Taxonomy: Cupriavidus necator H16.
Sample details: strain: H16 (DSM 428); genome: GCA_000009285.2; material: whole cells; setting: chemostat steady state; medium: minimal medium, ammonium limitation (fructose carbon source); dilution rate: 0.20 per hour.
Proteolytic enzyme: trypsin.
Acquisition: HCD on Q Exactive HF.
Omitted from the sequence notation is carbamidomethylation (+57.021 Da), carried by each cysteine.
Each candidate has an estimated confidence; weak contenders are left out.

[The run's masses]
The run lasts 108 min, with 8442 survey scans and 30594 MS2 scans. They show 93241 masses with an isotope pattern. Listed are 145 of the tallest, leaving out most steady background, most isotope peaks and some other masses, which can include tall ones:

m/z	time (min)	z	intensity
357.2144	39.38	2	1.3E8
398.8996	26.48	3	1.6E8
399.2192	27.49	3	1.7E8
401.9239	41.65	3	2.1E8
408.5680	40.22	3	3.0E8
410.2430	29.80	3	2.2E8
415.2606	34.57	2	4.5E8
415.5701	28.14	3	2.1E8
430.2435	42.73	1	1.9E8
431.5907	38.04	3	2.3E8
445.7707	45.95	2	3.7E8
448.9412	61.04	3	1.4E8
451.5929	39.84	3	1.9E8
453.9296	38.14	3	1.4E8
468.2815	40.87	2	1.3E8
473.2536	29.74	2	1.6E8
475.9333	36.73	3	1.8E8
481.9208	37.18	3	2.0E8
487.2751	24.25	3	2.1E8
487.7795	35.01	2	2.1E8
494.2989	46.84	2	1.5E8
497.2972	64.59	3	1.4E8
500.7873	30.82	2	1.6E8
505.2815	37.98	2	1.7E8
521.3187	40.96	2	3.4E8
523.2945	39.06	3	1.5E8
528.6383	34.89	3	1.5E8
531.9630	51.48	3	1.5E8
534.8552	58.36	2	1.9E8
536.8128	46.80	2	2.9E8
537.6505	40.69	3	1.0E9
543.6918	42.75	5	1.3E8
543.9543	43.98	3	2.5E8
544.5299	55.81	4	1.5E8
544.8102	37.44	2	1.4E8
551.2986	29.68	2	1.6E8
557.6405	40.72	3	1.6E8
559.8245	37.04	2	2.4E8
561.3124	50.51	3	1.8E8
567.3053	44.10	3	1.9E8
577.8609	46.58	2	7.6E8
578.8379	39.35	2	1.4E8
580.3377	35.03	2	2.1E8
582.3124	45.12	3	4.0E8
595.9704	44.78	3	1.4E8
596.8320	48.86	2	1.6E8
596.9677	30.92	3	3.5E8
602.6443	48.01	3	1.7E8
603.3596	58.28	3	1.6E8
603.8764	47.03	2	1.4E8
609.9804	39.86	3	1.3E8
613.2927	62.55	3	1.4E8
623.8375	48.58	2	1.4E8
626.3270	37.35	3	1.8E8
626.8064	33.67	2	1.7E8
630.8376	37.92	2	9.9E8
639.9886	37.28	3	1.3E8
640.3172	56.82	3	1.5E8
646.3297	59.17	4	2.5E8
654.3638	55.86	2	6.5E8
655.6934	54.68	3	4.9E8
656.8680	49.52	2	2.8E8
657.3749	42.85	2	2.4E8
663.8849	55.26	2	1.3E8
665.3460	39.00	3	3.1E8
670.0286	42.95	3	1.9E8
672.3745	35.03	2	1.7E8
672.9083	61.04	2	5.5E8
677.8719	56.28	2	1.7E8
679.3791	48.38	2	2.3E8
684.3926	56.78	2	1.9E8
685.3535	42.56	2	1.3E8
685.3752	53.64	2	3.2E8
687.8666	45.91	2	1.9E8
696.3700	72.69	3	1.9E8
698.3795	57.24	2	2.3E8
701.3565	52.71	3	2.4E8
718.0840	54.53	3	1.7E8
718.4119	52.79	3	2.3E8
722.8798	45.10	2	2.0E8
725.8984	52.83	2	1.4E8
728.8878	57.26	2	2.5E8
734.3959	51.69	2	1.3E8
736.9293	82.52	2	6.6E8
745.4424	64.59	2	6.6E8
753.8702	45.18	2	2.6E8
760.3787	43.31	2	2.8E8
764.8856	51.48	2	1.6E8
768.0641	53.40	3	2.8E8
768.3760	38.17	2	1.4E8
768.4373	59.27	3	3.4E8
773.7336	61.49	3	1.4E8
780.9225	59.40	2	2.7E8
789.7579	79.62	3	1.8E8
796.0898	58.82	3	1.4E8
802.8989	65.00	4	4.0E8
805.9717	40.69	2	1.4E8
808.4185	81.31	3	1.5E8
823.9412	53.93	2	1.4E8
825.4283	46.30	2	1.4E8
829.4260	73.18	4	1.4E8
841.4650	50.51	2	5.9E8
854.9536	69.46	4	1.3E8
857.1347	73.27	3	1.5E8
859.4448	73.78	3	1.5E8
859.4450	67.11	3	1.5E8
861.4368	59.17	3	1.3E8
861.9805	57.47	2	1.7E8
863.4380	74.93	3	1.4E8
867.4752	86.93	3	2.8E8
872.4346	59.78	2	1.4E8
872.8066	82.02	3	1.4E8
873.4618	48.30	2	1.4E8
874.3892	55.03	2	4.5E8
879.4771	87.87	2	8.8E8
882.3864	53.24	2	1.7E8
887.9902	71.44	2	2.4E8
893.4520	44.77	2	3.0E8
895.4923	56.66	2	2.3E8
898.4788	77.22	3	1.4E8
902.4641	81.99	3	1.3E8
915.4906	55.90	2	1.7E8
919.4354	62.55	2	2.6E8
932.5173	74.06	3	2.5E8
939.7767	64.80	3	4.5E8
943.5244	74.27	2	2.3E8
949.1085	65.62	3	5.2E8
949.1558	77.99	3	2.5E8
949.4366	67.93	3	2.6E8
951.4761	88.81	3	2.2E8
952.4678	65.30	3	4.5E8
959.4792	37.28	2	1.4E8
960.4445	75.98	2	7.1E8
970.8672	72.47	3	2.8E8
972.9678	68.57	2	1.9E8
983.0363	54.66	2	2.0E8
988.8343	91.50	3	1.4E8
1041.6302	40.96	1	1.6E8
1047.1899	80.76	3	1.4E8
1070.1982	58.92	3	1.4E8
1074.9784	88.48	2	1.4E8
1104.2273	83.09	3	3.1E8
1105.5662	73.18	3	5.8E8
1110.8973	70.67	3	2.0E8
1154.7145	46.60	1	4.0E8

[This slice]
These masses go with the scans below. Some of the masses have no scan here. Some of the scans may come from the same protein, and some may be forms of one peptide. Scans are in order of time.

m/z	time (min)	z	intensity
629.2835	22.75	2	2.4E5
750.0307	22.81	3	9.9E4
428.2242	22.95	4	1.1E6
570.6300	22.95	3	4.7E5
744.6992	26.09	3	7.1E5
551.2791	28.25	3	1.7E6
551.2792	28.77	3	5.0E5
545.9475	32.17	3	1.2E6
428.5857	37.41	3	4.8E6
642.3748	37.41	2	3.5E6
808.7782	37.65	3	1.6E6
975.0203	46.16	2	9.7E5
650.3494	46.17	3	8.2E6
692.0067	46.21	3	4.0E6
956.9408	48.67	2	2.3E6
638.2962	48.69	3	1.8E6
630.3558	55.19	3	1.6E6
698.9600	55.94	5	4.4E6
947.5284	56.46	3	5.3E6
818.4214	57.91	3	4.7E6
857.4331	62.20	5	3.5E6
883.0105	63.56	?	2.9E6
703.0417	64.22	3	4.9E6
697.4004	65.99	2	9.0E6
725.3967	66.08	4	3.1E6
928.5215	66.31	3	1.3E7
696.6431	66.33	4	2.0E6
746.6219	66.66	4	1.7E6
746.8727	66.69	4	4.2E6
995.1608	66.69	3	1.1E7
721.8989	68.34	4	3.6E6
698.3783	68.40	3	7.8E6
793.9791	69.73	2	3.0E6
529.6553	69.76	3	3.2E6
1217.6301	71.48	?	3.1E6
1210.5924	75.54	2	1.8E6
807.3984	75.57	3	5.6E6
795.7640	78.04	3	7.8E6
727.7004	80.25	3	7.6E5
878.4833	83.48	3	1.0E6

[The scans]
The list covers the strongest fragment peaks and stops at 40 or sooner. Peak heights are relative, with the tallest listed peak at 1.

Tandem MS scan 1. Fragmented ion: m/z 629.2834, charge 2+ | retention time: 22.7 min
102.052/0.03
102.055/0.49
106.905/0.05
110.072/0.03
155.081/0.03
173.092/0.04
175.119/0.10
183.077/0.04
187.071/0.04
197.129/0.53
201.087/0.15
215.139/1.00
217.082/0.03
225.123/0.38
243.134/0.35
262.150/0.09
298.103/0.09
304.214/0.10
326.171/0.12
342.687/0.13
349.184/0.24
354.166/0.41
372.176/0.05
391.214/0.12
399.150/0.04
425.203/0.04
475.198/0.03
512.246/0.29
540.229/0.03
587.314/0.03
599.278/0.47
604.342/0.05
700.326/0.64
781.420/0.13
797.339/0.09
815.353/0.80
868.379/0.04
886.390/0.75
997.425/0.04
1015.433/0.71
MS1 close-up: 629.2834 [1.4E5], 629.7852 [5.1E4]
Peptide matches:
1. ELEADTSYSSR	99%
Protein: Ribonuclease E (cafA2, Q0K8K8)
Annotated peaks: 102.055 (a1) | 173.092 (int EA-CO) | 175.119 (y1) | 183.077 (int EA-H2O) | 187.071 (int AD) | 201.087 (int EA) | 215.139 (a2) | 217.082 (int DT) | 225.123 (b2-H2O) | 243.134 (b2) | 262.150 (y2) | 349.184 (y3) | 354.166 (b3-H2O) | 372.176 (b3) | 425.203 (b4-H2O) | 512.246 (y4) | 540.229 (b5-H2O) | 599.278 (y5) | 700.326 (y6) | 797.339 (y7-H2O) | 815.353 (y7) | 868.379 (y8-H2O) | 886.390 (y8) | 997.425 (y9-H2O) | 1015.433 (y9)

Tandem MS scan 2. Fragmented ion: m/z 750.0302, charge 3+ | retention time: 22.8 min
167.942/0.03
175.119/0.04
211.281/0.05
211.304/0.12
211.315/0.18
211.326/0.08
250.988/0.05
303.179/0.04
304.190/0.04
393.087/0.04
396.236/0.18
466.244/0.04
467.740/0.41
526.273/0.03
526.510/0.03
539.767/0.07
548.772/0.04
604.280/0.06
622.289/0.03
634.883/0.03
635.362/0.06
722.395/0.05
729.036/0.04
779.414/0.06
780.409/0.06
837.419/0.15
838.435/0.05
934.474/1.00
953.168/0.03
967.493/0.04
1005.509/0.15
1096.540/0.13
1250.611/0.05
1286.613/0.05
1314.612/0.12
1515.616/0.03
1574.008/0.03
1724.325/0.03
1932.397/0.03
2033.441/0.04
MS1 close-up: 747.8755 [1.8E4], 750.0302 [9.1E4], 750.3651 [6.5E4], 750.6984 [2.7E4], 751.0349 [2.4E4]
Peptide matches:
1. RAPAPAASGSTEM(ox)APGGGYTVQR	99%
Protein: Pilus assembly protein FimV (fimV, Q0K8H2)
Annotated peaks: 175.119 (y1) | 303.179 (y2) | 396.236 (b4) | 467.740 (y9^2) | 539.767 (b12-H2O^2) | 548.772 (b12^2) | 622.289 (b13^2) | 635.362 (b7) | 722.395 (b8) | 779.414 (b9) | 837.419 (y8) | 934.474 (y9) | 967.493 (b11) | 1005.509 (y10) | 1096.540 (b12) | 1250.611 (b14-CH4SO) | 1286.613 (a14) | 1314.612 (b14)

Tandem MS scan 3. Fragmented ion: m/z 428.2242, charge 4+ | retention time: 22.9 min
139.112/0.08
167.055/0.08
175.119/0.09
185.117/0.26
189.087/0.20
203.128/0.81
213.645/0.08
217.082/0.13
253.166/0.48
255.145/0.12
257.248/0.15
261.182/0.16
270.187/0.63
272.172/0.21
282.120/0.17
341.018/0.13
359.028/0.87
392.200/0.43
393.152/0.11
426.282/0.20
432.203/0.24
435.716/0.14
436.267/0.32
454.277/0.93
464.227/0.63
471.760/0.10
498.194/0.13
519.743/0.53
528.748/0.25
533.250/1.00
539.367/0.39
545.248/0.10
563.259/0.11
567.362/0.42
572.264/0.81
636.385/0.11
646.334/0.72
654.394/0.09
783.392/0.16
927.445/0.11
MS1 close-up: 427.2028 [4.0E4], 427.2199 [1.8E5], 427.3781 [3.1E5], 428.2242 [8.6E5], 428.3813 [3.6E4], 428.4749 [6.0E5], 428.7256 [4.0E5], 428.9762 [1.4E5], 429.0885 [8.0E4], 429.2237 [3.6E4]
Peptide matches:
1. LRPSLSEGSHITCPR	99%
Protein: Ribonuclease E (cafA2, Q0K8K8)
Annotated peaks: 175.119 (y1) | 189.087 (int SE-CO) | 217.082 (int SE) | 253.166 (b2-NH3) | 255.145 (y2-NH3) | 272.172 (y2) | 282.120 (int GSH) | 392.200 (y6^2) | 426.282 (a4) | 432.203 (y3) | 435.716 (y7^2) | 436.267 (b4-H2O) | 454.277 (b4) | 464.227 (y8^2) | 519.743 (y9-H2O^2) | 528.748 (y9^2) | 533.250 (y4) | 539.367 (a5) | 563.259 (y10-H2O^2) | 567.362 (b5) | 572.264 (y10^2) | 636.385 (b6-H2O) | 646.334 (y5) | 654.394 (b6) | 783.392 (y6) | 927.445 (y8)

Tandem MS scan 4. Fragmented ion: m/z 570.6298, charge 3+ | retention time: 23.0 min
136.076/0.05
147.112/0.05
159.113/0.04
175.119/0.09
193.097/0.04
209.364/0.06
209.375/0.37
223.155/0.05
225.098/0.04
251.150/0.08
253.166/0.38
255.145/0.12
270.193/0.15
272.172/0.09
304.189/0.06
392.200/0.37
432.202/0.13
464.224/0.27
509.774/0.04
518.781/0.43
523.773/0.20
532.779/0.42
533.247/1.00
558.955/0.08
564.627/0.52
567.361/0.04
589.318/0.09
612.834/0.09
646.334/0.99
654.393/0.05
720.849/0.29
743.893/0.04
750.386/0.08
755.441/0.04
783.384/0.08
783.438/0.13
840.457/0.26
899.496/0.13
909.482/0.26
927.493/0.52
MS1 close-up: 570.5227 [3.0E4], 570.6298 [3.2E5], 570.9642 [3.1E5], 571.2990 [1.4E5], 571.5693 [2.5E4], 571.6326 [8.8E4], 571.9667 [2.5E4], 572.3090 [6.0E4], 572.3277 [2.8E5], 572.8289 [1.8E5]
Same neutral mass as scan 3, at another charge and at about the same time. The peaks in common include scan 3's b6, y1, y2, y3, y4, y5, y6^2 and y8^2.
Peptide matches:
1. LRPSLSEGSHITCPR	99%
Protein: Ribonuclease E (cafA2, Q0K8K8)
Annotated peaks: 175.119 (y1) | 223.155 (int HI-CO) | 225.098 (int SH) | 251.150 (int HI) | 253.166 (b2-NH3) | 255.145 (y2-NH3) | 270.193 (b2) | 272.172 (y2) | 392.200 (y6^2) | 432.202 (y3) | 464.224 (y8^2) | 523.773 (b10-H2O^2) | 532.779 (b10^2) | 533.247 (y4) | 564.627 (p-H2O^3) | 567.361 (b5) | 589.318 (b11^2) | 646.334 (y5) | 654.393 (b6) | 720.849 (y13^2) | 755.441 (a7) | 783.438 (b7) | 840.457 (b8) | 899.496 (a9) | 909.482 (b9-H2O) | 927.493 (b9)

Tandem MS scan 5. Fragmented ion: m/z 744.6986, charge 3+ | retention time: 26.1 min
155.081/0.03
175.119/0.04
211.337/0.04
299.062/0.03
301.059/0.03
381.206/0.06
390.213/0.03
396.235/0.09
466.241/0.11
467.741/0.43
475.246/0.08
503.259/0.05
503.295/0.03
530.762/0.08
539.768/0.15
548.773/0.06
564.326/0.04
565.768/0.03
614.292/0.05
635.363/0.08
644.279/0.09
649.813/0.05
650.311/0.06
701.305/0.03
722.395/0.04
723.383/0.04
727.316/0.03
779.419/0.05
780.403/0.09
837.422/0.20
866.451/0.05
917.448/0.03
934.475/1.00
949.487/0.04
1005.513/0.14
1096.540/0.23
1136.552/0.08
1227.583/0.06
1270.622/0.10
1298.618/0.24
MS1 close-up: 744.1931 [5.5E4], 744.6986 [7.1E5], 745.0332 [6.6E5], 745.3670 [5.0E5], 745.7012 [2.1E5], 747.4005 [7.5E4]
Relative to scan 2, this peptide measures about 15.99 Da lighter. Recurring here: that scan's b9, b12, b12^2, y1, y8, y9, y9^2 and y10. Moved by the same mass, divided by the ion's charge: that scan's b13^2 to 614.292, b14 to 1298.618.
Peptide matches:
1. RAPAPAASGSTEMAPGGGYTVQR	99%
Protein: Pilus assembly protein FimV (fimV, Q0K8H2)
Annotated peaks: 155.081 (int PG) | 175.119 (y1) | 381.206 (b9-H2O^2) | 390.213 (b9^2) | 396.235 (b4) | 467.741 (y9^2) | 475.246 (b11-H2O^2) | 503.259 (y10^2) | 503.295 (y4) | 539.768 (b12-H2O^2) | 548.773 (b12^2) | 564.326 (b6) | 614.292 (b13^2) | 635.363 (b7) | 649.813 (b14^2) | 650.311 (b14^2 iso1) | 722.395 (b8) | 723.383 (y6) | 779.419 (b9) | 780.403 (y7) | 837.422 (y8) | 866.451 (b10) | 917.448 (y9-NH3) | 934.475 (y9) | 949.487 (b11-H2O) | 1005.513 (y10) | 1096.540 (b12) | 1136.552 (y11) | 1227.583 (b13) | 1270.622 (a14) | 1298.618 (b14)

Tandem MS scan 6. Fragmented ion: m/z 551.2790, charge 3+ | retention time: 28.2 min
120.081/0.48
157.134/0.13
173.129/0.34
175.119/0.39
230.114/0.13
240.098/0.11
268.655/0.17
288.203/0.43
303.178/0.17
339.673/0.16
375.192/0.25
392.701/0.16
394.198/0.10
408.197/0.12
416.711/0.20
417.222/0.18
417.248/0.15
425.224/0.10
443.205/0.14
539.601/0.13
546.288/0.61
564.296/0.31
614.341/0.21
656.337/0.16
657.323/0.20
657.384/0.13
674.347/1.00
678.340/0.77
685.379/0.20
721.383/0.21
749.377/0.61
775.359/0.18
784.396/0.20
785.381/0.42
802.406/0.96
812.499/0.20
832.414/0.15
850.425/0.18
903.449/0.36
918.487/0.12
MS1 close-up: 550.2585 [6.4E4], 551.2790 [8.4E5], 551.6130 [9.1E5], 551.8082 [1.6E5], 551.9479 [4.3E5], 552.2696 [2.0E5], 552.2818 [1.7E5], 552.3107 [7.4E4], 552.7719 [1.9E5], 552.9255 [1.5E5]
Peptide matches:
1. RM(ox)LFNATQQEELR	99%
Protein: Ribonuclease E (cafA2, Q0K8K8)
Annotated peaks: 120.081 (Imm-F) | 175.119 (y1) | 230.114 (int TQ) | 288.203 (y2) | 339.673 (b5^2) | 375.192 (b6^2) | 392.701 (y6-H2O^2) | 408.197 (int M(ox)LF) | 416.711 (b7-H2O^2) | 417.248 (y3) | 546.288 (y4) | 564.296 (b4) | 614.341 (b5-CH4SO) | 656.337 (y5-H2O) | 657.323 (y5-NH3) | 674.347 (y5) | 678.340 (b5) | 685.379 (b6-CH4SO) | 721.383 (a6) | 749.377 (b6) | 784.396 (y6-H2O) | 785.381 (y6-NH3) | 802.406 (y6) | 832.414 (b7-H2O) | 850.425 (b7) | 903.449 (y7)

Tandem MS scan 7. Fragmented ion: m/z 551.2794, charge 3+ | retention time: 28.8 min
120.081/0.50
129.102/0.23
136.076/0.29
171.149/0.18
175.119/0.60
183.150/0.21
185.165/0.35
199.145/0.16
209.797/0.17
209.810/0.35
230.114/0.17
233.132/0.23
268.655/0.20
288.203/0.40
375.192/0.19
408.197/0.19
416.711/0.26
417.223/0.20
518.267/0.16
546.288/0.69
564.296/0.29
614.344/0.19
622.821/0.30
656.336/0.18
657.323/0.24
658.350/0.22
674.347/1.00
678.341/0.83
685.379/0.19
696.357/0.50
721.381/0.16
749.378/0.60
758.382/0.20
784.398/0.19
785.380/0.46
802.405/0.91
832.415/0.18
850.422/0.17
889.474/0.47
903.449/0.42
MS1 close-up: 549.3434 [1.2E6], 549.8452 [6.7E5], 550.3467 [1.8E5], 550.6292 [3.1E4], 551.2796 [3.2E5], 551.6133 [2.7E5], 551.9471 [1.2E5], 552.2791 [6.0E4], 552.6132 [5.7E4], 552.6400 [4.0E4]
Same precursor as scan 6. Recurring here: scan 6's b6^2, b7, y1, y2, y4, y5, y6 and y7.
Peptide matches:
1. RM(ox)LFNATQQEELR	99%
Protein: Ribonuclease E (cafA2, Q0K8K8)
Annotated peaks: 120.081 (Imm-F) | 175.119 (y1) | 230.114 (int TQ) | 288.203 (y2) | 375.192 (b6^2) | 408.197 (int M(ox)LF) | 416.711 (b7-H2O^2) | 546.288 (y4) | 564.296 (b4) | 614.344 (b5-CH4SO) | 656.336 (y5-H2O) | 657.323 (y5-NH3) | 674.347 (y5) | 678.341 (b5) | 685.379 (b6-CH4SO) | 721.381 (a6) | 749.378 (b6) | 784.398 (y6-H2O) | 785.380 (y6-NH3) | 802.405 (y6) | 832.415 (b7-H2O) | 850.422 (b7) | 903.449 (y7)

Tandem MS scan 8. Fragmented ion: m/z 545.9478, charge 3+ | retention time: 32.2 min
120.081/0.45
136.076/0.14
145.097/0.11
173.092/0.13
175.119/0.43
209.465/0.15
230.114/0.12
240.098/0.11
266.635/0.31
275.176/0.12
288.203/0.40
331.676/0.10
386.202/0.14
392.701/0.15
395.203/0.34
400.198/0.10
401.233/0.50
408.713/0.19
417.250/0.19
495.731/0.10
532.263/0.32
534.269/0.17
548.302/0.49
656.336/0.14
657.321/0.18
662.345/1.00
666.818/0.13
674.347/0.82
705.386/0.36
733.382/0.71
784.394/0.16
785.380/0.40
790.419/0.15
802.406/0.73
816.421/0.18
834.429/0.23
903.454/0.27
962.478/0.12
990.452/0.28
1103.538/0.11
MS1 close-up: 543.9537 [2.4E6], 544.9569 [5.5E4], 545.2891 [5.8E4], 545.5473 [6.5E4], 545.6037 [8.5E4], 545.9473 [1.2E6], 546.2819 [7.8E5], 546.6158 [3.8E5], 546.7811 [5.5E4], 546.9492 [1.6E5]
Against scan 6, the neutral mass is about 15.99 Da lighter. The peaks in common include scan 6's y1, y2, y3, y5, y6 and y7. Shifted by that mass, divided by the ion's charge: scan 6's b4 to 548.302, b5 to 662.345, b5^2 to 331.676, b6 to 733.382, b7 to 834.429.
Peptide matches:
1. RMLFNATQQEELR	99%
Protein: Ribonuclease E (cafA2, Q0K8K8)
Annotated peaks: 120.081 (Imm-F) | 145.097 (int AT-CO) | 173.092 (int AT) | 175.119 (y1) | 230.114 (int TQ) | 288.203 (y2) | 331.676 (b5^2) | 392.701 (y6-H2O^2) | 401.233 (b3) | 408.713 (b7-H2O^2) | 417.250 (y3) | 548.302 (b4) | 656.336 (y5-H2O) | 657.321 (y5-NH3) | 662.345 (b5) | 674.347 (y5) | 705.386 (a6) | 733.382 (b6) | 784.394 (y6-H2O) | 785.380 (y6-NH3) | 802.406 (y6) | 816.421 (b7-H2O) | 834.429 (b7) | 903.454 (y7)

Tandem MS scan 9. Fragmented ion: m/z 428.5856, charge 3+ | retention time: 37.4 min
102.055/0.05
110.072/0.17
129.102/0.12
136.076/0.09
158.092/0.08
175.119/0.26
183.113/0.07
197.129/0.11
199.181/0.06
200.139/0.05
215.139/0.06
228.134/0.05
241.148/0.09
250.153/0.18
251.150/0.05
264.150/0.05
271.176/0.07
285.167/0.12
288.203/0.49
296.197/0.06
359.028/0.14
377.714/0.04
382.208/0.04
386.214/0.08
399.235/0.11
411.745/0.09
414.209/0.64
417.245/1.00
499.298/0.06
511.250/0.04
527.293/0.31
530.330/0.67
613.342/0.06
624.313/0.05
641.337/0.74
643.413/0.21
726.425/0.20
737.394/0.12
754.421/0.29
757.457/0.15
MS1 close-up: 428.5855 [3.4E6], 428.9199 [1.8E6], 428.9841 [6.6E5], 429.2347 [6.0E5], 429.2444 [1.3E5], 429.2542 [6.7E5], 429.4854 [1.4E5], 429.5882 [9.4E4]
Peptide matches:
1. RQEINLIELR	99%
Protein: Ribonuclease E (cafA2, Q0K8K8)
Annotated peaks: 102.055 (Imm-E) | 158.092 (y1-NH3) | 175.119 (y1) | 200.139 (int IN-CO) | 228.134 (int IN) | 264.150 (b4^2) | 271.176 (y2-NH3) | 285.167 (b2) | 288.203 (y2) | 377.714 (b6^2) | 386.214 (a3) | 399.235 (y3-H2O) | 414.209 (b3) | 417.245 (y3) | 499.298 (a4) | 527.293 (b4) | 530.330 (y4) | 613.342 (a5) | 624.313 (b5-NH3) | 641.337 (b5) | 643.413 (y5) | 726.425 (a6) | 737.394 (b6-NH3) | 754.421 (b6) | 757.457 (y6)

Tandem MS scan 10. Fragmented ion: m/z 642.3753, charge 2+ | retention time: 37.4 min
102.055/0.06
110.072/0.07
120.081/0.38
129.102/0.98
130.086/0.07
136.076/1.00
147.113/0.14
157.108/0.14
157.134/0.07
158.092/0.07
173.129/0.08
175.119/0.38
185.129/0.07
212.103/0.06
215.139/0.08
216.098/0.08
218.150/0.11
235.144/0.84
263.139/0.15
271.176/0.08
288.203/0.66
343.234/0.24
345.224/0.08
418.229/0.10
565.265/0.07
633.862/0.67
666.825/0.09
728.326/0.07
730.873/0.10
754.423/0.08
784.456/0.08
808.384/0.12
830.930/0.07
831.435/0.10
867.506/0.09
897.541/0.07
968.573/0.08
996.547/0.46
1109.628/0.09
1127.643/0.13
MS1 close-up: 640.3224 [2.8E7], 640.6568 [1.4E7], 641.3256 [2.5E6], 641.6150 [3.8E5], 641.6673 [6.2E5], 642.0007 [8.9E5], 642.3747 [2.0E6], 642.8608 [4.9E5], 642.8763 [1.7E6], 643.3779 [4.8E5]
Same neutral mass as scan 9, in a different charge state and at about the same time. Recurring here: scan 9's b6, y1 and y2.
Peptide matches:
1. RQEINLIELR	99%
Protein: Ribonuclease E (cafA2, Q0K8K8)
Annotated peaks: 102.055 (Imm-E) | 157.108 (y1-H2O) | 158.092 (y1-NH3) | 175.119 (y1) | 271.176 (y2-NH3) | 288.203 (y2) | 633.862 (p-NH3^2) | 754.423 (b6) | 867.506 (b7) | 996.547 (b8) | 1109.628 (b9) | 1127.643 (y9)

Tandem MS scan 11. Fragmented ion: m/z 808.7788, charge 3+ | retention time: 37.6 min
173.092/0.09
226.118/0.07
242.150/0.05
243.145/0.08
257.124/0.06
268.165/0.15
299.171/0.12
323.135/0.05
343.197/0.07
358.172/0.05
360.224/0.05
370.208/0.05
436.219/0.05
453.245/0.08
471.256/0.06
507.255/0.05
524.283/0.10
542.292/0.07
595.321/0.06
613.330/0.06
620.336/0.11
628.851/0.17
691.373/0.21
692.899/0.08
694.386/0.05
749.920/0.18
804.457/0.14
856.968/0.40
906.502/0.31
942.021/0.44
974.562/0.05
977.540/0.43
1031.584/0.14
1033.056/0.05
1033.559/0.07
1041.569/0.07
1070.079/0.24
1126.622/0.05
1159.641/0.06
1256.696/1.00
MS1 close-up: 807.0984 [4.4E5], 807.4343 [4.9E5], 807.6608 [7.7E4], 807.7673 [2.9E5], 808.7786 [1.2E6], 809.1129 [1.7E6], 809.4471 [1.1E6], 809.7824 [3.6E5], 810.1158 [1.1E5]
Peptide matches:
1. ATLGQAAVVDNKPGAGGLIASSTVAR	99%
Protein: Probable extra-cytoplasmic solute receptor (H16_A3051, Q0K795)
Annotated peaks: 173.092 (b2) | 226.118 (int PGA) | 242.150 (int AAV) | 243.145 (int NK) | 257.124 (int GQA) | 268.165 (b3-H2O) | 299.171 (int LGQ) | 343.197 (b4) | 358.172 (int DNK) | 370.208 (int LGQA) | 453.245 (b5-H2O) | 471.256 (b5) | 524.283 (b6-H2O) | 542.292 (b6) | 595.321 (b7-H2O) | 613.330 (b7) | 620.336 (y6) | 628.851 (y14^2) | 691.373 (y7) | 692.899 (y15^2) | 694.386 (b8-H2O) | 749.920 (y16^2) | 804.457 (y8) | 856.968 (y18^2) | 906.502 (y19^2) | 942.021 (y20^2) | 974.562 (y10) | 977.540 (y21^2) | 1031.584 (y11) | 1033.056 (y22-NH3^2) | 1033.559 (y22-NH3^2 iso1) | 1041.569 (y22^2) | 1070.079 (y23^2) | 1126.622 (y24^2) | 1159.641 (y13) | 1256.696 (y14)

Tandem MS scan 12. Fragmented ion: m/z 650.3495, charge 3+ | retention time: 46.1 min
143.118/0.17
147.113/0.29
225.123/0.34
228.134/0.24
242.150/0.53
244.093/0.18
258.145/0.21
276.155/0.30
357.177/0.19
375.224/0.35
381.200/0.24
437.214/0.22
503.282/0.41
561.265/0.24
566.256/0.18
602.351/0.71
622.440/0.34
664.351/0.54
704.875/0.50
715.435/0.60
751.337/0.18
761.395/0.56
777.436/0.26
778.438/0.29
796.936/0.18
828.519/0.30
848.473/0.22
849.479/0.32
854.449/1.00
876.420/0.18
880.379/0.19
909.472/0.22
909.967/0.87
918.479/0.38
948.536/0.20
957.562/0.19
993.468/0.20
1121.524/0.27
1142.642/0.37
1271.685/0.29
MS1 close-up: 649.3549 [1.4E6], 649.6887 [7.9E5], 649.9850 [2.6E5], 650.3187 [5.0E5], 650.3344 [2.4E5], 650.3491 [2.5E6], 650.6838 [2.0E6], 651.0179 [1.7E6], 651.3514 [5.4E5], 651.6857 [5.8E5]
Peptide matches:
1. IQDALHEGQELIVQVEK	99%
Protein: Ribonuclease E (cafA2, Q0K8K8)
Annotated peaks: 147.113 (y1) | 225.123 (b2-NH3) | 228.134 (int VQ) | 242.150 (b2) | 244.093 (int QD) | 258.145 (y2-H2O) | 276.155 (y2) | 357.177 (b3) | 375.224 (y3) | 437.214 (int DALH) | 503.282 (y4) | 561.265 (b10^2) | 602.351 (y5) | 704.875 (y12^2) | 715.435 (y6) | 796.936 (y14^2) | 828.519 (y7) | 854.449 (y15^2) | 909.472 (y16-H2O^2) | 909.967 (y16-NH3^2) | 918.479 (y16^2) | 957.562 (y8) | 1121.524 (b10) | 1142.642 (y10) | 1271.685 (y11)

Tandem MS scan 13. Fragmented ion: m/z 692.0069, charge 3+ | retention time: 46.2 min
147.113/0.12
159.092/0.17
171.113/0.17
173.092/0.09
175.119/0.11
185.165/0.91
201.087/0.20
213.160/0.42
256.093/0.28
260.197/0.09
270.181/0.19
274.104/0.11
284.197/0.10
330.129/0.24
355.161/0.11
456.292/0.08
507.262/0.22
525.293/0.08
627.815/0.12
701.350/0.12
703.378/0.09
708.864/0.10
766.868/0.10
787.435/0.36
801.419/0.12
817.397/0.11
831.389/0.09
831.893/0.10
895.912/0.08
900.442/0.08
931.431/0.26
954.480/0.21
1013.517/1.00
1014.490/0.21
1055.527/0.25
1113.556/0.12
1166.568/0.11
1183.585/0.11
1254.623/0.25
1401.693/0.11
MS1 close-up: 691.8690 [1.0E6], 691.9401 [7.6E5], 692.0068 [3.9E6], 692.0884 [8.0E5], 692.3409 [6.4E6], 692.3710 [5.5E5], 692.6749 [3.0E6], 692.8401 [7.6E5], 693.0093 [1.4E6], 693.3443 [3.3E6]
Peptide matches:
1. VIAEEMFAQTGGHGAEWLK	99%
Protein: Pilus assembly protein FimV (fimV, Q0K8H2)
Annotated peaks: 147.113 (y1) | 159.092 (Imm-W) | 173.092 (int AE-CO) | 185.165 (a2) | 201.087 (int AE) | 213.160 (b2) | 260.197 (y2) | 284.197 (b3) | 330.129 (int AEE) | 627.815 (y12^2) | 701.350 (y13^2) | 703.378 (y6) | 766.868 (y14^2) | 831.389 (y15^2) | 831.893 (y15^2 iso1) | 895.912 (y16^2) | 931.431 (y17^2) | 954.480 (y9) | 1055.527 (y10) | 1166.568 (y11-NH3) | 1183.585 (y11) | 1254.623 (y12) | 1401.693 (y13)

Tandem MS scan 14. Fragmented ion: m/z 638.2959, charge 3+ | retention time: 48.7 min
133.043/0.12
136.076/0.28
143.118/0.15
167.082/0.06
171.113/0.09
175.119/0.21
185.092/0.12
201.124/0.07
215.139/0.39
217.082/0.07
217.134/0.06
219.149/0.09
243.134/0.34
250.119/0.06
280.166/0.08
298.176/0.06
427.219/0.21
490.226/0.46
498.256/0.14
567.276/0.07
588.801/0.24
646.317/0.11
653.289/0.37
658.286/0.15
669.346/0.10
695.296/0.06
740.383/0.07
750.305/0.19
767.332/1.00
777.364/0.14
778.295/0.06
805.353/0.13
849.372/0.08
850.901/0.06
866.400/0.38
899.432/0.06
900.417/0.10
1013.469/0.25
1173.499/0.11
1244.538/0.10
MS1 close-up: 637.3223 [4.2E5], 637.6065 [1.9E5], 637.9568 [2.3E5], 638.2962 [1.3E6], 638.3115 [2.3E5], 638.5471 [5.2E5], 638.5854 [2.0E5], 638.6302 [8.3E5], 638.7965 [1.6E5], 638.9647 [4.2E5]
Peptide matches:
1. IEPSLEACFVNYGEER	99%
Protein: Ribonuclease E (cafA2, Q0K8K8)
Annotated peaks: 133.043 (Imm-C(cam)) | 136.076 (Imm-Y) | 167.082 (int PS-H2O) | 175.119 (y1) | 185.092 (int PS) | 201.124 (int SL) | 215.139 (a2) | 243.134 (b2) | 280.166 (int PSL-H2O) | 298.176 (int PSL) | 427.219 (b4) | 490.226 (y4) | 498.256 (int PSLEA) | 653.289 (y5) | 658.286 (int PSLEAC) | 669.346 (b6) | 740.383 (b7) | 750.305 (y6-NH3) | 767.332 (y6) | 849.372 (y7-NH3) | 866.400 (y7) | 900.417 (b8) | 1013.469 (y8) | 1173.499 (y9) | 1244.538 (y10)

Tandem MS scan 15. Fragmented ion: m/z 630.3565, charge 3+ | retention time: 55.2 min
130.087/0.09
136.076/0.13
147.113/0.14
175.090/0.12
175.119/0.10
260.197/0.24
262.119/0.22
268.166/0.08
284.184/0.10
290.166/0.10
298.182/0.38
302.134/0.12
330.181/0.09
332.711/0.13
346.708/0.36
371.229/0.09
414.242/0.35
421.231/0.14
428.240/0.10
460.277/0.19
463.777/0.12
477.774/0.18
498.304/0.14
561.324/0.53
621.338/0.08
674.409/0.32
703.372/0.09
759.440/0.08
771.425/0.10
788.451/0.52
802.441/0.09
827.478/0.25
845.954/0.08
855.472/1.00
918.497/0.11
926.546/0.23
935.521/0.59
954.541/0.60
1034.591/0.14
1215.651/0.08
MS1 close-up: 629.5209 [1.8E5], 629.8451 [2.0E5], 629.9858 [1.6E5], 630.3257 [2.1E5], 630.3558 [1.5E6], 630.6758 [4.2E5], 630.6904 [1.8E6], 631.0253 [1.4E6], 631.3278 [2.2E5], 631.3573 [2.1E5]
Peptide matches:
1. IDRLPPYVFNITAELK	99%
Protein: Alanine transaminase (H16_B1186, Q0K1Z7)
Annotated peaks: 130.087 (y1-NH3) | 136.076 (Imm-Y) | 147.113 (y1) | 260.197 (y2) | 262.119 (int FN) | 298.182 (b5^2) | 302.134 (int TAE) | 346.708 (b6^2) | 371.229 (y3-H2O) | 428.240 (b7^2) | 460.277 (y4) | 477.774 (b8^2) | 498.304 (b4) | 561.324 (y5) | 674.409 (y6) | 771.425 (y7-NH3) | 788.451 (y7) | 827.478 (a7) | 855.472 (b7) | 918.497 (y8-NH3) | 926.546 (a8) | 935.521 (y8) | 954.541 (b8) | 1034.591 (y9) | 1215.651 (b10)

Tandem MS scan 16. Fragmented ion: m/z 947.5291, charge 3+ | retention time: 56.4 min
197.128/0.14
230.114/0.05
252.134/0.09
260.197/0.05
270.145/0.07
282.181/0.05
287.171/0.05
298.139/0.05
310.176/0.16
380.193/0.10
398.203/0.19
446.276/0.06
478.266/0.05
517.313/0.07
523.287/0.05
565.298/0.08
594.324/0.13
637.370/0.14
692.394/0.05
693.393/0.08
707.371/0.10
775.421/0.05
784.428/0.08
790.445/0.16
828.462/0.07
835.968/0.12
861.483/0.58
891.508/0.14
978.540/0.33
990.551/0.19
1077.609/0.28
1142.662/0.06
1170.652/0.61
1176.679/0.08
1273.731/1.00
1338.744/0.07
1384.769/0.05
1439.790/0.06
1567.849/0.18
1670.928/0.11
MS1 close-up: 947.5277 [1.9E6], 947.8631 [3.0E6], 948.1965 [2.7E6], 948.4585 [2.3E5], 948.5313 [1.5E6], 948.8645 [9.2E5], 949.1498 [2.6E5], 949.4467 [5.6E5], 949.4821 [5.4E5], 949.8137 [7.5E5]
Peptide matches:
1. APKPEAPVAPP(ox)VPATQPVVSGGFIAWLK	35%
2. APKPEAPVAP(ox)PVPATQPVVSGGFIAWLK	35%
Same sequence; the site is what is uncertain.
Protein: Ribonuclease E (cafA2, Q0K8K8), if the peptide is right
Annotated peaks (first sequence): 197.128 (int PV) | 230.114 (int TQ) | 252.134 (int PAT-H2O) | 260.197 (y2) | 270.145 (int PAT) | 298.139 (int PEA) | 310.176 (int PP(ox)V) | 398.203 (int PATQ) | 446.276 (y3) | 478.266 (int PVAPP(ox)) | 517.313 (y4) | 523.287 (b5) | 565.298 (int PEAPVA) | 594.324 (b6) | 637.370 (y12^2) | 692.394 (y13-H2O^2) | 775.421 (b16-H2O^2) | 784.428 (b16^2) | 790.445 (b8) | 835.968 (y16^2) | 861.483 (b9) | 891.508 (y8) | 978.540 (y9) | 990.551 (y19^2) | 1077.609 (y10) | 1142.662 (a12) | 1170.652 (b12) | 1176.679 (y11) | 1273.731 (y12) | 1338.744 (b14) | 1384.769 (y13-NH3) | 1439.790 (b15) | 1567.849 (b16) | 1670.928 (y16)

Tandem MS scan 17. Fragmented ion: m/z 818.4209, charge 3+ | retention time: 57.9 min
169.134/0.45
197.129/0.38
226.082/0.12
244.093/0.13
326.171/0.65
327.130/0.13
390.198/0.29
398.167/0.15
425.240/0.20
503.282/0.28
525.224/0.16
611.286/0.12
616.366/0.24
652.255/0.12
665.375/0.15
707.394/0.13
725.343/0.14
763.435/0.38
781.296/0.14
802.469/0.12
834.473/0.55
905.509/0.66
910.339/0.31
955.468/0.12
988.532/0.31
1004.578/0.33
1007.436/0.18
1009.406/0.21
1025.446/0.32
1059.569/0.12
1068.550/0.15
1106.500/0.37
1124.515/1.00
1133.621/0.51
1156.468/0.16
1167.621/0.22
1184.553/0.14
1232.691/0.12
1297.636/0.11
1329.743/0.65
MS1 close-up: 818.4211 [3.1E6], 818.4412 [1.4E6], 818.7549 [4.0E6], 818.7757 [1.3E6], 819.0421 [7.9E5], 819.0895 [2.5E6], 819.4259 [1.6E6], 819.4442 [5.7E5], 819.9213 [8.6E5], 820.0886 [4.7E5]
Peptide matches:
1. ENTAAIHCQVPVEVAAFLLNEK	99%
Protein: Ribonuclease E (cafA2, Q0K8K8)
Annotated peaks: 169.134 (int VP-CO) | 197.129 (int VP) | 226.082 (b2-H2O) | 244.093 (b2) | 326.171 (int PVE) | 327.130 (b3-H2O) | 390.198 (y3) | 398.167 (b4-H2O) | 425.240 (int VPVE) | 503.282 (y4) | 525.224 (int HCQV) | 611.286 (b11^2) | 616.366 (y5) | 665.375 (y12^2) | 725.343 (b13^2) | 763.435 (y6) | 834.473 (y7) | 905.509 (y8) | 1004.578 (y9) | 1007.436 (b9-H2O) | 1025.446 (b9) | 1106.500 (b10-H2O) | 1124.515 (b10) | 1133.621 (y10) | 1232.691 (y11) | 1329.743 (y12)
Likely co-fragmented peptide: AMEEPLRQIVLNAGEEASVVVAK/3 at m/z 818.44, with 802.469 (y8) | 955.468 (b8) | 988.532 (y10) | 1059.569 (y11) | 1068.550 (b9) | 1167.621 (b10)

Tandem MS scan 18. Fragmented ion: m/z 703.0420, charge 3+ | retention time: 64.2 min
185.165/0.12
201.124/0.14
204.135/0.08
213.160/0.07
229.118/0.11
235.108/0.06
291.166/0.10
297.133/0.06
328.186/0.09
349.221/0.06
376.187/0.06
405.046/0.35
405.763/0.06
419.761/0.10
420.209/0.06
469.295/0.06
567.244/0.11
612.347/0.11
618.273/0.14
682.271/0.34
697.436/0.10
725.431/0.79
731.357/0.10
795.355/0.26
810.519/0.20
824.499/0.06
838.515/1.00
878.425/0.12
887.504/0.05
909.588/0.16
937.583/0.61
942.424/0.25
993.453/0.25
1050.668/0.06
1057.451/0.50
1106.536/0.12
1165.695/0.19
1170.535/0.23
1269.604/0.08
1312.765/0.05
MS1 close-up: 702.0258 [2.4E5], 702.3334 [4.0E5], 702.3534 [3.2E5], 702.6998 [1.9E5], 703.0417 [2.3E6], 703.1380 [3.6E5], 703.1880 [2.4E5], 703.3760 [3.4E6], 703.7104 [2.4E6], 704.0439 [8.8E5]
Peptide matches:
1. LRDLGGLIVIDFIDM(ox)ESGK	99%
Protein: Ribonuclease E (cafA2, Q0K8K8)
Annotated peaks: 185.165 (int IV-CO) | 201.124 (int DL-CO) | 204.135 (y2) | 213.160 (int IV) | 229.118 (int DL) | 291.166 (y3) | 328.186 (int VID) | 376.187 (int IDF) | 419.761 (b8^2) | 420.209 (y4) | 469.295 (b9^2) | 567.244 (y5) | 612.347 (b6) | 618.273 (y6-CH4SO) | 682.271 (y6) | 697.436 (a7) | 725.431 (b7) | 731.357 (y7-CH4SO) | 795.355 (y7) | 810.519 (a8) | 838.515 (b8) | 878.425 (y8-CH4SO) | 909.588 (a9) | 937.583 (b9) | 942.424 (y8) | 993.453 (y9-CH4SO) | 1050.668 (b10) | 1057.451 (y9) | 1106.536 (y10-CH4SO) | 1165.695 (b11) | 1170.535 (y10) | 1269.604 (y11) | 1312.765 (b12)

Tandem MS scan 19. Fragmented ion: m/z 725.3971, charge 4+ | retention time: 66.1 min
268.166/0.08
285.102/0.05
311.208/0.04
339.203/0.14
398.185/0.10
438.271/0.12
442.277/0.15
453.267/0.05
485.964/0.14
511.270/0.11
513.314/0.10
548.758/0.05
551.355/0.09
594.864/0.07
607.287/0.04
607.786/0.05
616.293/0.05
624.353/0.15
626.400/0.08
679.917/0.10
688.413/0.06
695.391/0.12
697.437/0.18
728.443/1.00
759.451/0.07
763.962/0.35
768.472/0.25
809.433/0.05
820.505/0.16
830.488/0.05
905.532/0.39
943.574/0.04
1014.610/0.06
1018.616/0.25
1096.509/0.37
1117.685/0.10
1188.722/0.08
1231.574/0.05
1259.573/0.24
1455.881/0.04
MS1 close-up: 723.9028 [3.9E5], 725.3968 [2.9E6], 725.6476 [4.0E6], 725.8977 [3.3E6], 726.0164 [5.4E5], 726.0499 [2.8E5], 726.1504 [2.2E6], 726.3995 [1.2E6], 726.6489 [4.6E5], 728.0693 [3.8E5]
Peptide matches:
1. M(ox)HILLANDDGYLAPGLAVLHAALAPLGR	99%
Protein: 5'-nucleotidase SurE (surE, Q0K950)
Annotated peaks: 268.166 (int PGL) | 285.102 (b2) | 339.203 (int LAPG) | 398.185 (b3) | 438.271 (int PGLAV) | 442.277 (y4) | 453.267 (y9^2) | 485.964 (y15^3) | 511.270 (b4) | 513.314 (y5) | 548.758 (b10^2) | 551.355 (int PGLAVL) | 594.864 (y12^2) | 624.353 (b5) | 626.400 (y6) | 679.917 (y14^2) | 695.391 (b6) | 697.437 (y7) | 728.443 (y15^2) | 763.962 (y16^2) | 768.472 (y8) | 809.433 (b7) | 820.505 (y17^2) | 905.532 (y9) | 1018.616 (y10) | 1096.509 (b10) | 1117.685 (y11) | 1188.722 (y12) | 1231.574 (a11) | 1259.573 (b11) | 1455.881 (y15)

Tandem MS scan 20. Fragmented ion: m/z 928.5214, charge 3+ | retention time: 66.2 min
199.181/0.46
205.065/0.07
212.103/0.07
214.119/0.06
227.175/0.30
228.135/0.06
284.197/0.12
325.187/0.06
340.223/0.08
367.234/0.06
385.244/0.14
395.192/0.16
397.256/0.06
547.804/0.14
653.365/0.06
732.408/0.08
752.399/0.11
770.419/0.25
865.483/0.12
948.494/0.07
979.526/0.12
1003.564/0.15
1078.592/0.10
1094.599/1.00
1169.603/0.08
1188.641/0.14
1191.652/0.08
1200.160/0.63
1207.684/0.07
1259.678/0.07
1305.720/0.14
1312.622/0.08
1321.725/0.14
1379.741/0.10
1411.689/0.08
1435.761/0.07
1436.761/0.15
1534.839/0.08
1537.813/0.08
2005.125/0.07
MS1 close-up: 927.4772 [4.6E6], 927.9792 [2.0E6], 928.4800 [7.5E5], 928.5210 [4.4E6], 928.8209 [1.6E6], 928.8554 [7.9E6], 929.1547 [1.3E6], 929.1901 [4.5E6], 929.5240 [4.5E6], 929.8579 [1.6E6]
Peptide matches:
1. IIGTPPAEPFLLNVNIPNLPFEHIK	90%
Protein: 5'-nucleotidase SurE (surE, Q0K950)
Annotated peaks: 199.181 (a2) | 212.103 (int PN) | 214.119 (int NV) | 227.175 (b2) | 228.135 (int LN) | 284.197 (b3) | 325.187 (int NIP) | 367.234 (b4-H2O) | 385.244 (b4) | 395.192 (int PPAE) | 397.256 (y3) | 547.804 (y9^2) | 770.419 (y6) | 1094.599 (y9) | 1191.652 (y21-NH3^2) | 1200.160 (y21^2) | 1207.684 (y10) | 1321.725 (y11) | 1534.839 (y13) | 2005.125 (y17)

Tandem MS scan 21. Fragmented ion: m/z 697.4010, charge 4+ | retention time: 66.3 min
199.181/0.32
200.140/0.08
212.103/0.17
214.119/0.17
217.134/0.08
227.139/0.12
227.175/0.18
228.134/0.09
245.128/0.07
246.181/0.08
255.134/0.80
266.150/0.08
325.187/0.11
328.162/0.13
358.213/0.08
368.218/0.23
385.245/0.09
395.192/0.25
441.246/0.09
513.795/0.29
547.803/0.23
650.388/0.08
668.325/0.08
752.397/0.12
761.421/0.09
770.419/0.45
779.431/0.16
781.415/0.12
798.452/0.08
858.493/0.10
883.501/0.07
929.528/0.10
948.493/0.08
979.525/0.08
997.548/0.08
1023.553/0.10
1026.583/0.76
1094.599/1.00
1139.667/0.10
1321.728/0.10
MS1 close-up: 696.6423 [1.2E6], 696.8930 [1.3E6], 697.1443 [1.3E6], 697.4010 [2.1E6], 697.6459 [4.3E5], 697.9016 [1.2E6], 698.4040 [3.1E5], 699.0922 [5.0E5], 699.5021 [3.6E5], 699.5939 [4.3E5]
Peptide matches:
1. IIGTPPAEPFLLNVNIPNLPFEHIK selected as M+3	85%
Protein: 5'-nucleotidase SurE (surE, Q0K950)
Annotated peaks: 199.181 (a2) | 200.140 (int LN-CO) | 212.103 (int PN) | 214.119 (int NV) | 217.134 (int PF-CO) | 227.175 (b2) | 228.134 (int LN) | 245.128 (int PF) | 266.150 (int PPA) | 325.187 (int NIP) | 328.162 (int NVN) | 358.213 (int PFL) | 385.245 (b4) | 395.192 (int PPAE) | 441.246 (y11^3) | 547.803 (y9^2) | 650.388 (b7) | 761.421 (b8-H2O) | 770.419 (y6) | 779.431 (b8) | 883.501 (y7) | 997.548 (y8) | 1023.553 (b10) | 1094.599 (y9) | 1321.728 (y11)

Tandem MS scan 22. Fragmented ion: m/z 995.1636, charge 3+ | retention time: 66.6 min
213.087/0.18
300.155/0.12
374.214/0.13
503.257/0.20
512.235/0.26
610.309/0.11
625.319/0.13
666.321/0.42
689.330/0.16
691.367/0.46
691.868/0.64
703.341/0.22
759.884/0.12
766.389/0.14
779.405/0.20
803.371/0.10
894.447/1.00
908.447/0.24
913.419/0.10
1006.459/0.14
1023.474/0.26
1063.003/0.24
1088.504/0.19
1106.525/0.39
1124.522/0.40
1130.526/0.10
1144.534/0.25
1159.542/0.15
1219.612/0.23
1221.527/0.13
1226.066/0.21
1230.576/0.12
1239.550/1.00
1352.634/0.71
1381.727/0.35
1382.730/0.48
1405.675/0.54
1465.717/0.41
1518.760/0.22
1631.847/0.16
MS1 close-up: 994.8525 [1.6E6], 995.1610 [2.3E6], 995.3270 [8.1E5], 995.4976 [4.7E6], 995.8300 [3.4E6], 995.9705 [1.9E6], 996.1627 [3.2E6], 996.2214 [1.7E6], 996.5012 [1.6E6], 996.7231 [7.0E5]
Peptide matches:
1. AIRDYFQPDIGEILIDTDEIYEQAR	99%
Protein: Ribonuclease E (cafA2, Q0K8K8)
Annotated peaks: 213.087 (int PD) | 300.155 (int IGE) | 374.214 (y3) | 503.257 (y4) | 512.235 (y8^2) | 610.309 (b10^2) | 625.319 (int PDIGEI) | 666.321 (y5) | 703.341 (b12^2) | 759.884 (b13^2) | 766.389 (b6) | 779.405 (y6) | 894.447 (b7) | 908.447 (y7) | 1023.474 (y8) | 1106.525 (b9) | 1124.522 (y9) | 1219.612 (b10) | 1239.550 (y10) | 1352.634 (y11) | 1405.675 (b12) | 1465.717 (y12) | 1518.760 (b13) | 1631.847 (b14)

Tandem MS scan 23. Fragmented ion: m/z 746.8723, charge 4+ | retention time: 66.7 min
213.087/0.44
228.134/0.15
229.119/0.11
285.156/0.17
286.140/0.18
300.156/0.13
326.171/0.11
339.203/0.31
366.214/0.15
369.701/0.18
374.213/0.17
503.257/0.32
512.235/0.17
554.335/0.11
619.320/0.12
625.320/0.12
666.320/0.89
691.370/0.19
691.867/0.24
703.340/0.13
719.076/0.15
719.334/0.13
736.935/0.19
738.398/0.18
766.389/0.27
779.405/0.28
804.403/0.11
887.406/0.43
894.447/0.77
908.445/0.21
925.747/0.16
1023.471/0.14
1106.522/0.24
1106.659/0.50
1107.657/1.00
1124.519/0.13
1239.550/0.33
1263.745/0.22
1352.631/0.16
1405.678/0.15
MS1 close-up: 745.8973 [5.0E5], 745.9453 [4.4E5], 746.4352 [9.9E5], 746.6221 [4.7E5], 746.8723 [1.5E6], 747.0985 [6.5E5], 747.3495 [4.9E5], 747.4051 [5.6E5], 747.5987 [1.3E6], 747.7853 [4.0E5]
Peptide matches:
1. AIRDYFQPDIGEILIDTDEIYEQAR selected as M+1	99%
Protein: Ribonuclease E (cafA2, Q0K8K8)
Annotated peaks: 213.087 (int PD) | 229.119 (int DI) | 286.140 (int DIG) | 300.156 (int IGE) | 326.171 (int PDI) | 374.213 (y3) | 503.257 (y4) | 512.235 (y8^2) | 619.320 (b5) | 625.320 (int PDIGEI) | 666.320 (y5) | 703.340 (b12^2) | 766.389 (b6) | 779.405 (y6) | 894.447 (b7) | 908.445 (y7) | 1023.471 (y8) | 1106.522 (b9) | 1124.519 (y9) | 1239.550 (y10) | 1352.631 (y11) | 1405.678 (b12)

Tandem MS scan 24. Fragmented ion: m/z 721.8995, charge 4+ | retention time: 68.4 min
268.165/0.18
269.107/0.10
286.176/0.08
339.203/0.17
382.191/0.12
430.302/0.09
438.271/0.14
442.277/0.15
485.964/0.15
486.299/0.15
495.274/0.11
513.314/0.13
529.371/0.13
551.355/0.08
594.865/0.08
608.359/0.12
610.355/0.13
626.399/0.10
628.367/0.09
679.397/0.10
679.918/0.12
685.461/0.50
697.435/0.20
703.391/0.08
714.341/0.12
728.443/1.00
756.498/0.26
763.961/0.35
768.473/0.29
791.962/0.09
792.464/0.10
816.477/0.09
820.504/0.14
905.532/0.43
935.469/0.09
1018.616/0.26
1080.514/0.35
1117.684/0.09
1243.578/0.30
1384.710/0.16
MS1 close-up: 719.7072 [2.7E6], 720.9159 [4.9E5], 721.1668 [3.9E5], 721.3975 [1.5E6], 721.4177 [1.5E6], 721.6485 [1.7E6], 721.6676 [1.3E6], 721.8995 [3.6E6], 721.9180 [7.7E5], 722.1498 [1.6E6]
Peptide matches:
1. MHILLANDDGYLAPGLAVLHAALAPLGR selected as M+2	99%
Protein: 5'-nucleotidase SurE (surE, Q0K950)
Annotated peaks: 268.165 (int PGL) | 269.107 (b2) | 339.203 (int LAPG) | 382.191 (b3) | 438.271 (int PGLAV) | 442.277 (y4) | 485.964 (y15^3) | 486.299 (y15^3 iso1) | 495.274 (b4) | 513.314 (y5) | 551.355 (int PGLAVL) | 594.865 (y12^2) | 608.359 (b5) | 626.399 (y6) | 679.397 (b6) | 679.918 (y14^2) | 697.435 (y7) | 728.443 (y15^2) | 763.961 (y16^2) | 768.473 (y8) | 820.504 (y17^2) | 905.532 (y9) | 1018.616 (y10) | 1080.514 (b10) | 1117.684 (y11) | 1243.578 (b11)

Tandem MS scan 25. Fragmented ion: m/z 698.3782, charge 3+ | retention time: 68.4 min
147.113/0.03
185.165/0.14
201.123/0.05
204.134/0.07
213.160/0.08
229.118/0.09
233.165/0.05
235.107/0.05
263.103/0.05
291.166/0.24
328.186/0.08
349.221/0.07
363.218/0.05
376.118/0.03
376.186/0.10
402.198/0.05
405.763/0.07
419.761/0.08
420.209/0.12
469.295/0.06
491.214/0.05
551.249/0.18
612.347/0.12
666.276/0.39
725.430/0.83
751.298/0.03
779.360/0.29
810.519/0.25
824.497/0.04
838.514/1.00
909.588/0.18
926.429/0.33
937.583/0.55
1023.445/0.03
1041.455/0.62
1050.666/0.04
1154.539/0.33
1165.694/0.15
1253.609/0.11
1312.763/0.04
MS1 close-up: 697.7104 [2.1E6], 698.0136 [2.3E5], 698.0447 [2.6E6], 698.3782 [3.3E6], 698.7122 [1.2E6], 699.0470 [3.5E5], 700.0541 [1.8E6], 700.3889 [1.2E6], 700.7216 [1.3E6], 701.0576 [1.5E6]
Peptide matches:
1. LRDLGGLIVIDFIDMESGK selected as M+2	99%
Protein: Ribonuclease E (cafA2, Q0K8K8)
Annotated peaks: 147.113 (y1) | 185.165 (int IV-CO) | 201.123 (int DL-CO) | 204.134 (y2) | 213.160 (int IV) | 229.118 (int DL) | 235.107 (int DF-CO) | 263.103 (int DF) | 291.166 (y3) | 328.186 (int VID) | 363.218 (b7^2) | 376.118 (int DME) | 376.186 (int IDF) | 402.198 (y4-H2O) | 419.761 (b8^2) | 420.209 (y4) | 469.295 (b9^2) | 491.214 (int DFID) | 551.249 (y5) | 612.347 (b6) | 666.276 (y6) | 725.430 (b7) | 779.360 (y7) | 810.519 (a8) | 838.514 (b8) | 909.588 (a9) | 926.429 (y8) | 937.583 (b9) | 1023.445 (y9-H2O) | 1041.455 (y9) | 1050.666 (b10) | 1154.539 (y10) | 1165.694 (b11) | 1253.609 (y11) | 1312.763 (b12)

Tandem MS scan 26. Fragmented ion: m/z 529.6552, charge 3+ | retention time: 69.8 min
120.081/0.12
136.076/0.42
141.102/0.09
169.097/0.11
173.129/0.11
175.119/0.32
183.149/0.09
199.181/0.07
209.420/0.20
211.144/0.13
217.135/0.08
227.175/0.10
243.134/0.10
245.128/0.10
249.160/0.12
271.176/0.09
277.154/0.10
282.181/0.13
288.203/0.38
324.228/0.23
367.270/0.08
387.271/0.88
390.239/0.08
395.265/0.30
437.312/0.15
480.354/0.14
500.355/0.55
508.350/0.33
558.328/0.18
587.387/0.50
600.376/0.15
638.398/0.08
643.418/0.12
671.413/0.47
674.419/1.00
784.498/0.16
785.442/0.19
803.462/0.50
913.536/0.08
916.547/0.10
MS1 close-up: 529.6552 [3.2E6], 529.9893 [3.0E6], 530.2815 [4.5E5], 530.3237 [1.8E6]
Peptide matches:
1. APLLIYLESSLVIR	99%
Protein: Ribonuclease E (cafA2, Q0K8K8)
Annotated peaks: 136.076 (Imm-Y) | 141.102 (a2) | 169.097 (b2) | 175.119 (y1) | 183.149 (int PL-CO) | 199.181 (int LL-CO) | 211.144 (int PL) | 227.175 (int LL) | 243.134 (int LE) | 249.160 (int IY-CO) | 271.176 (y2-NH3) | 277.154 (int IY) | 282.181 (b3) | 288.203 (y2) | 324.228 (int PLL) | 367.270 (a4) | 387.271 (y3) | 390.239 (int LIY) | 395.265 (b4) | 437.312 (int PLLI) | 480.354 (a5) | 500.355 (y4) | 508.350 (b5) | 587.387 (y5) | 600.376 (int PLLIY) | 643.418 (a6) | 671.413 (b6) | 674.419 (y6) | 784.498 (b7) | 803.462 (y7) | 913.536 (b8) | 916.547 (y8)

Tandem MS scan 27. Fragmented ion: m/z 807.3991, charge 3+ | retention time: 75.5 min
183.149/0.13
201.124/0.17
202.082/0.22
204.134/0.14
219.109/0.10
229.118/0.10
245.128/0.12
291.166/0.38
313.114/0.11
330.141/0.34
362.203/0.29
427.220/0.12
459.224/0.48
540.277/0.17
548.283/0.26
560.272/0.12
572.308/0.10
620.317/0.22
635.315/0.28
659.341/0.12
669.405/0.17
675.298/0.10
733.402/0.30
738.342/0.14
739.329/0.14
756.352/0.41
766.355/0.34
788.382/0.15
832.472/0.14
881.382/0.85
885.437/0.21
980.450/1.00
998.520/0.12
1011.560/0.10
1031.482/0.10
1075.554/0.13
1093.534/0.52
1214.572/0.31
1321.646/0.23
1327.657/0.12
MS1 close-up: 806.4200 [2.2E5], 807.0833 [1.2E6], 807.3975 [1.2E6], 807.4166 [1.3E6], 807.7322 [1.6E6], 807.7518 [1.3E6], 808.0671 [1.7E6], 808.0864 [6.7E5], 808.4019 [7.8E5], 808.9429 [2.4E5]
Peptide matches:
1. SNQPISEPFVDILVDMSWASGK	99%
Protein: Pilus assembly protein FimV (fimV, Q0K8H2)
Annotated peaks: 201.124 (int IS) | 202.082 (b2) | 204.134 (y2) | 229.118 (int DI) | 245.128 (int PF) | 291.166 (y3) | 313.114 (b3-NH3) | 330.141 (b3) | 362.203 (y4) | 427.220 (int PISE) | 459.224 (int PFVD) | 540.277 (b5) | 548.283 (y5) | 572.308 (int PFVDI) | 635.315 (y6) | 738.342 (b7-H2O) | 739.329 (b7-NH3) | 756.352 (b7) | 766.355 (y7) | 881.382 (y8) | 980.450 (y9) | 1093.534 (y10) | 1214.572 (b11) | 1321.646 (y12) | 1327.657 (b12)

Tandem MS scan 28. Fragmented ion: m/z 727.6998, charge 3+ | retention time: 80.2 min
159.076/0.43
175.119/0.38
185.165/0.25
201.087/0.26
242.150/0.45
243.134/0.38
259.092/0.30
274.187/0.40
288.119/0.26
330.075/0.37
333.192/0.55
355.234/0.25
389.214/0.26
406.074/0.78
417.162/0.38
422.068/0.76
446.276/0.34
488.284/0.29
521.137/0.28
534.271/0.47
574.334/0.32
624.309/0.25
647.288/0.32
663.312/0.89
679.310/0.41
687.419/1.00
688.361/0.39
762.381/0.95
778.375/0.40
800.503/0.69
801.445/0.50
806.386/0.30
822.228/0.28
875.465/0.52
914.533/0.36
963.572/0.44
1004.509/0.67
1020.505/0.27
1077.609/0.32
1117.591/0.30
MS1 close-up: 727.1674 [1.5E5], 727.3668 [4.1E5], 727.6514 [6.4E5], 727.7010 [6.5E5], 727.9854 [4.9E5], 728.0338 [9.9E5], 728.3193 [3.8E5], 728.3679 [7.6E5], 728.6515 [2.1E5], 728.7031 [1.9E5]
Peptide matches:
1. SAEELQW(diox)DLNYLLQLWK	85%
Protein: Ribonuclease E (cafA2, Q0K8K8)
Annotated peaks: 159.076 (b2) | 288.119 (b3) | 333.192 (y2) | 355.234 (int LLQ) | 417.162 (b4) | 446.276 (y3) | 574.334 (y4) | 687.419 (y5) | 800.503 (y6) | 963.572 (y7) | 1077.609 (y8)

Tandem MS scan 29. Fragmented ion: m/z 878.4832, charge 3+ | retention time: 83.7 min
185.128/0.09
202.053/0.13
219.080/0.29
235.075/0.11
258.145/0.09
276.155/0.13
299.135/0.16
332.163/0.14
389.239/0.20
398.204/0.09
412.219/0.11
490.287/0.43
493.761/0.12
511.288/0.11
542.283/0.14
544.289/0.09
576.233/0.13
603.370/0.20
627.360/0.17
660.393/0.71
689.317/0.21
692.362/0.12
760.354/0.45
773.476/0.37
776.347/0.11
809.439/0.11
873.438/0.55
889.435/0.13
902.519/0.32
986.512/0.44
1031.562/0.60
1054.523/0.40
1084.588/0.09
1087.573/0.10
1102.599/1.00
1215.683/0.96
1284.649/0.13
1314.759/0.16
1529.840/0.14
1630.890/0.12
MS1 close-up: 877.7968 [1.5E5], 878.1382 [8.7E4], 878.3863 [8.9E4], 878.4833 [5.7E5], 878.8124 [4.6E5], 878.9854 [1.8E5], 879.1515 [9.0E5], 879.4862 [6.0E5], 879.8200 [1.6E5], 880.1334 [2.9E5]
Peptide matches: not identified

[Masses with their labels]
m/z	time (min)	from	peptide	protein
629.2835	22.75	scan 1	ELEADTSYSSR	cafA2
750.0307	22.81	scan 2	RAPAPAASGSTEM(ox)APGGGYTVQR	fimV
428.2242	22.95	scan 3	LRPSLSEGSHITCPR	cafA2
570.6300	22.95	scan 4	LRPSLSEGSHITCPR	cafA2
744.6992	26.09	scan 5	RAPAPAASGSTEMAPGGGYTVQR	fimV
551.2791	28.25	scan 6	RM(ox)LFNATQQEELR	cafA2
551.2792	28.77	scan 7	RM(ox)LFNATQQEELR	cafA2
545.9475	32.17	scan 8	RMLFNATQQEELR	cafA2
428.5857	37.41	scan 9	RQEINLIELR	cafA2
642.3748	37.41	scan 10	RQEINLIELR	cafA2
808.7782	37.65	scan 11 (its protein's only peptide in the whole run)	ATLGQAAVVDNKPGAGGLIASSTVAR	Probable extra-cytoplasmic solute receptor (Q0K795) (rests on one peptide)
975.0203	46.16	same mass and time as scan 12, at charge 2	IQDALHEGQELIVQVEK	cafA2
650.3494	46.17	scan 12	IQDALHEGQELIVQVEK	cafA2
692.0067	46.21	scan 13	VIAEEMFAQTGGHGAEWLK	fimV
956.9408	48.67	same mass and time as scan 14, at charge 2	IEPSLEACFVNYGEER	cafA2
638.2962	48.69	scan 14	IEPSLEACFVNYGEER	cafA2
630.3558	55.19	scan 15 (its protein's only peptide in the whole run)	IDRLPPYVFNITAELK	Alanine transaminase (Q0K1Z7) (rests on one peptide)
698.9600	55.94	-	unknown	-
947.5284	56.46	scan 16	APKPEAPVAPP(ox)VPATQPVVSGGFIAWLK (only a guess)	cafA2, if the peptide is right
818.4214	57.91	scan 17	ENTAAIHCQVPVEVAAFLLNEK	cafA2
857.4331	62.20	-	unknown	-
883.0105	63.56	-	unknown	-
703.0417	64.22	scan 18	LRDLGGLIVIDFIDM(ox)ESGK	cafA2
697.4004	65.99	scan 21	IIGTPPAEPFLLNVNIPNLPFEHIK selected as M+3	surE
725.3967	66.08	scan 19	M(ox)HILLANDDGYLAPGLAVLHAALAPLGR	surE
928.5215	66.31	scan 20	IIGTPPAEPFLLNVNIPNLPFEHIK	surE
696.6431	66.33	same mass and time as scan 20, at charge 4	IIGTPPAEPFLLNVNIPNLPFEHIK	surE
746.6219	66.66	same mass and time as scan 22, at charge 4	AIRDYFQPDIGEILIDTDEIYEQAR	cafA2
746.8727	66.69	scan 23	AIRDYFQPDIGEILIDTDEIYEQAR selected as M+1	cafA2
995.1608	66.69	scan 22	AIRDYFQPDIGEILIDTDEIYEQAR	cafA2
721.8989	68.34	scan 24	MHILLANDDGYLAPGLAVLHAALAPLGR selected as M+2	surE
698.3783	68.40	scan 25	LRDLGGLIVIDFIDMESGK selected as M+2	cafA2
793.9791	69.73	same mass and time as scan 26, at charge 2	APLLIYLESSLVIR	cafA2
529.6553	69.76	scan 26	APLLIYLESSLVIR	cafA2
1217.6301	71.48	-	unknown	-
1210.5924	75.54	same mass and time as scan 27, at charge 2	SNQPISEPFVDILVDMSWASGK	fimV
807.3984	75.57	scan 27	SNQPISEPFVDILVDMSWASGK	fimV
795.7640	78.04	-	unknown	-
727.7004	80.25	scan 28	SAEELQW(diox)DLNYLLQLWK	cafA2
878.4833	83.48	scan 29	unknown	-

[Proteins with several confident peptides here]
- Scans 1, 3, 4, 6, 7, 8, 9, 10, 12, 14, 17, 18, 22, 23, 25, 26 and 28: 11 peptides of Ribonuclease E (cafA2, Q0K8K8). These scans cover residues 3-15, 49-64, 89-105, 175-191, 202-240, 334-352, 390-404, 432-463 and 509-519 of its 1024 residues. Scan 16 may belong here too.
- Scans 2, 5, 13 and 27: 3 peptides of Pilus assembly protein FimV (fimV, Q0K8H2). These scans cover residues 112-133, 211-233 and 683-701 of its 951 residues.
- Scans 19, 20, 21 and 24: 2 peptides of 5'-nucleotidase SurE (surE, Q0K950). These scans cover residues 1-28 and 150-174 of its 250 residues.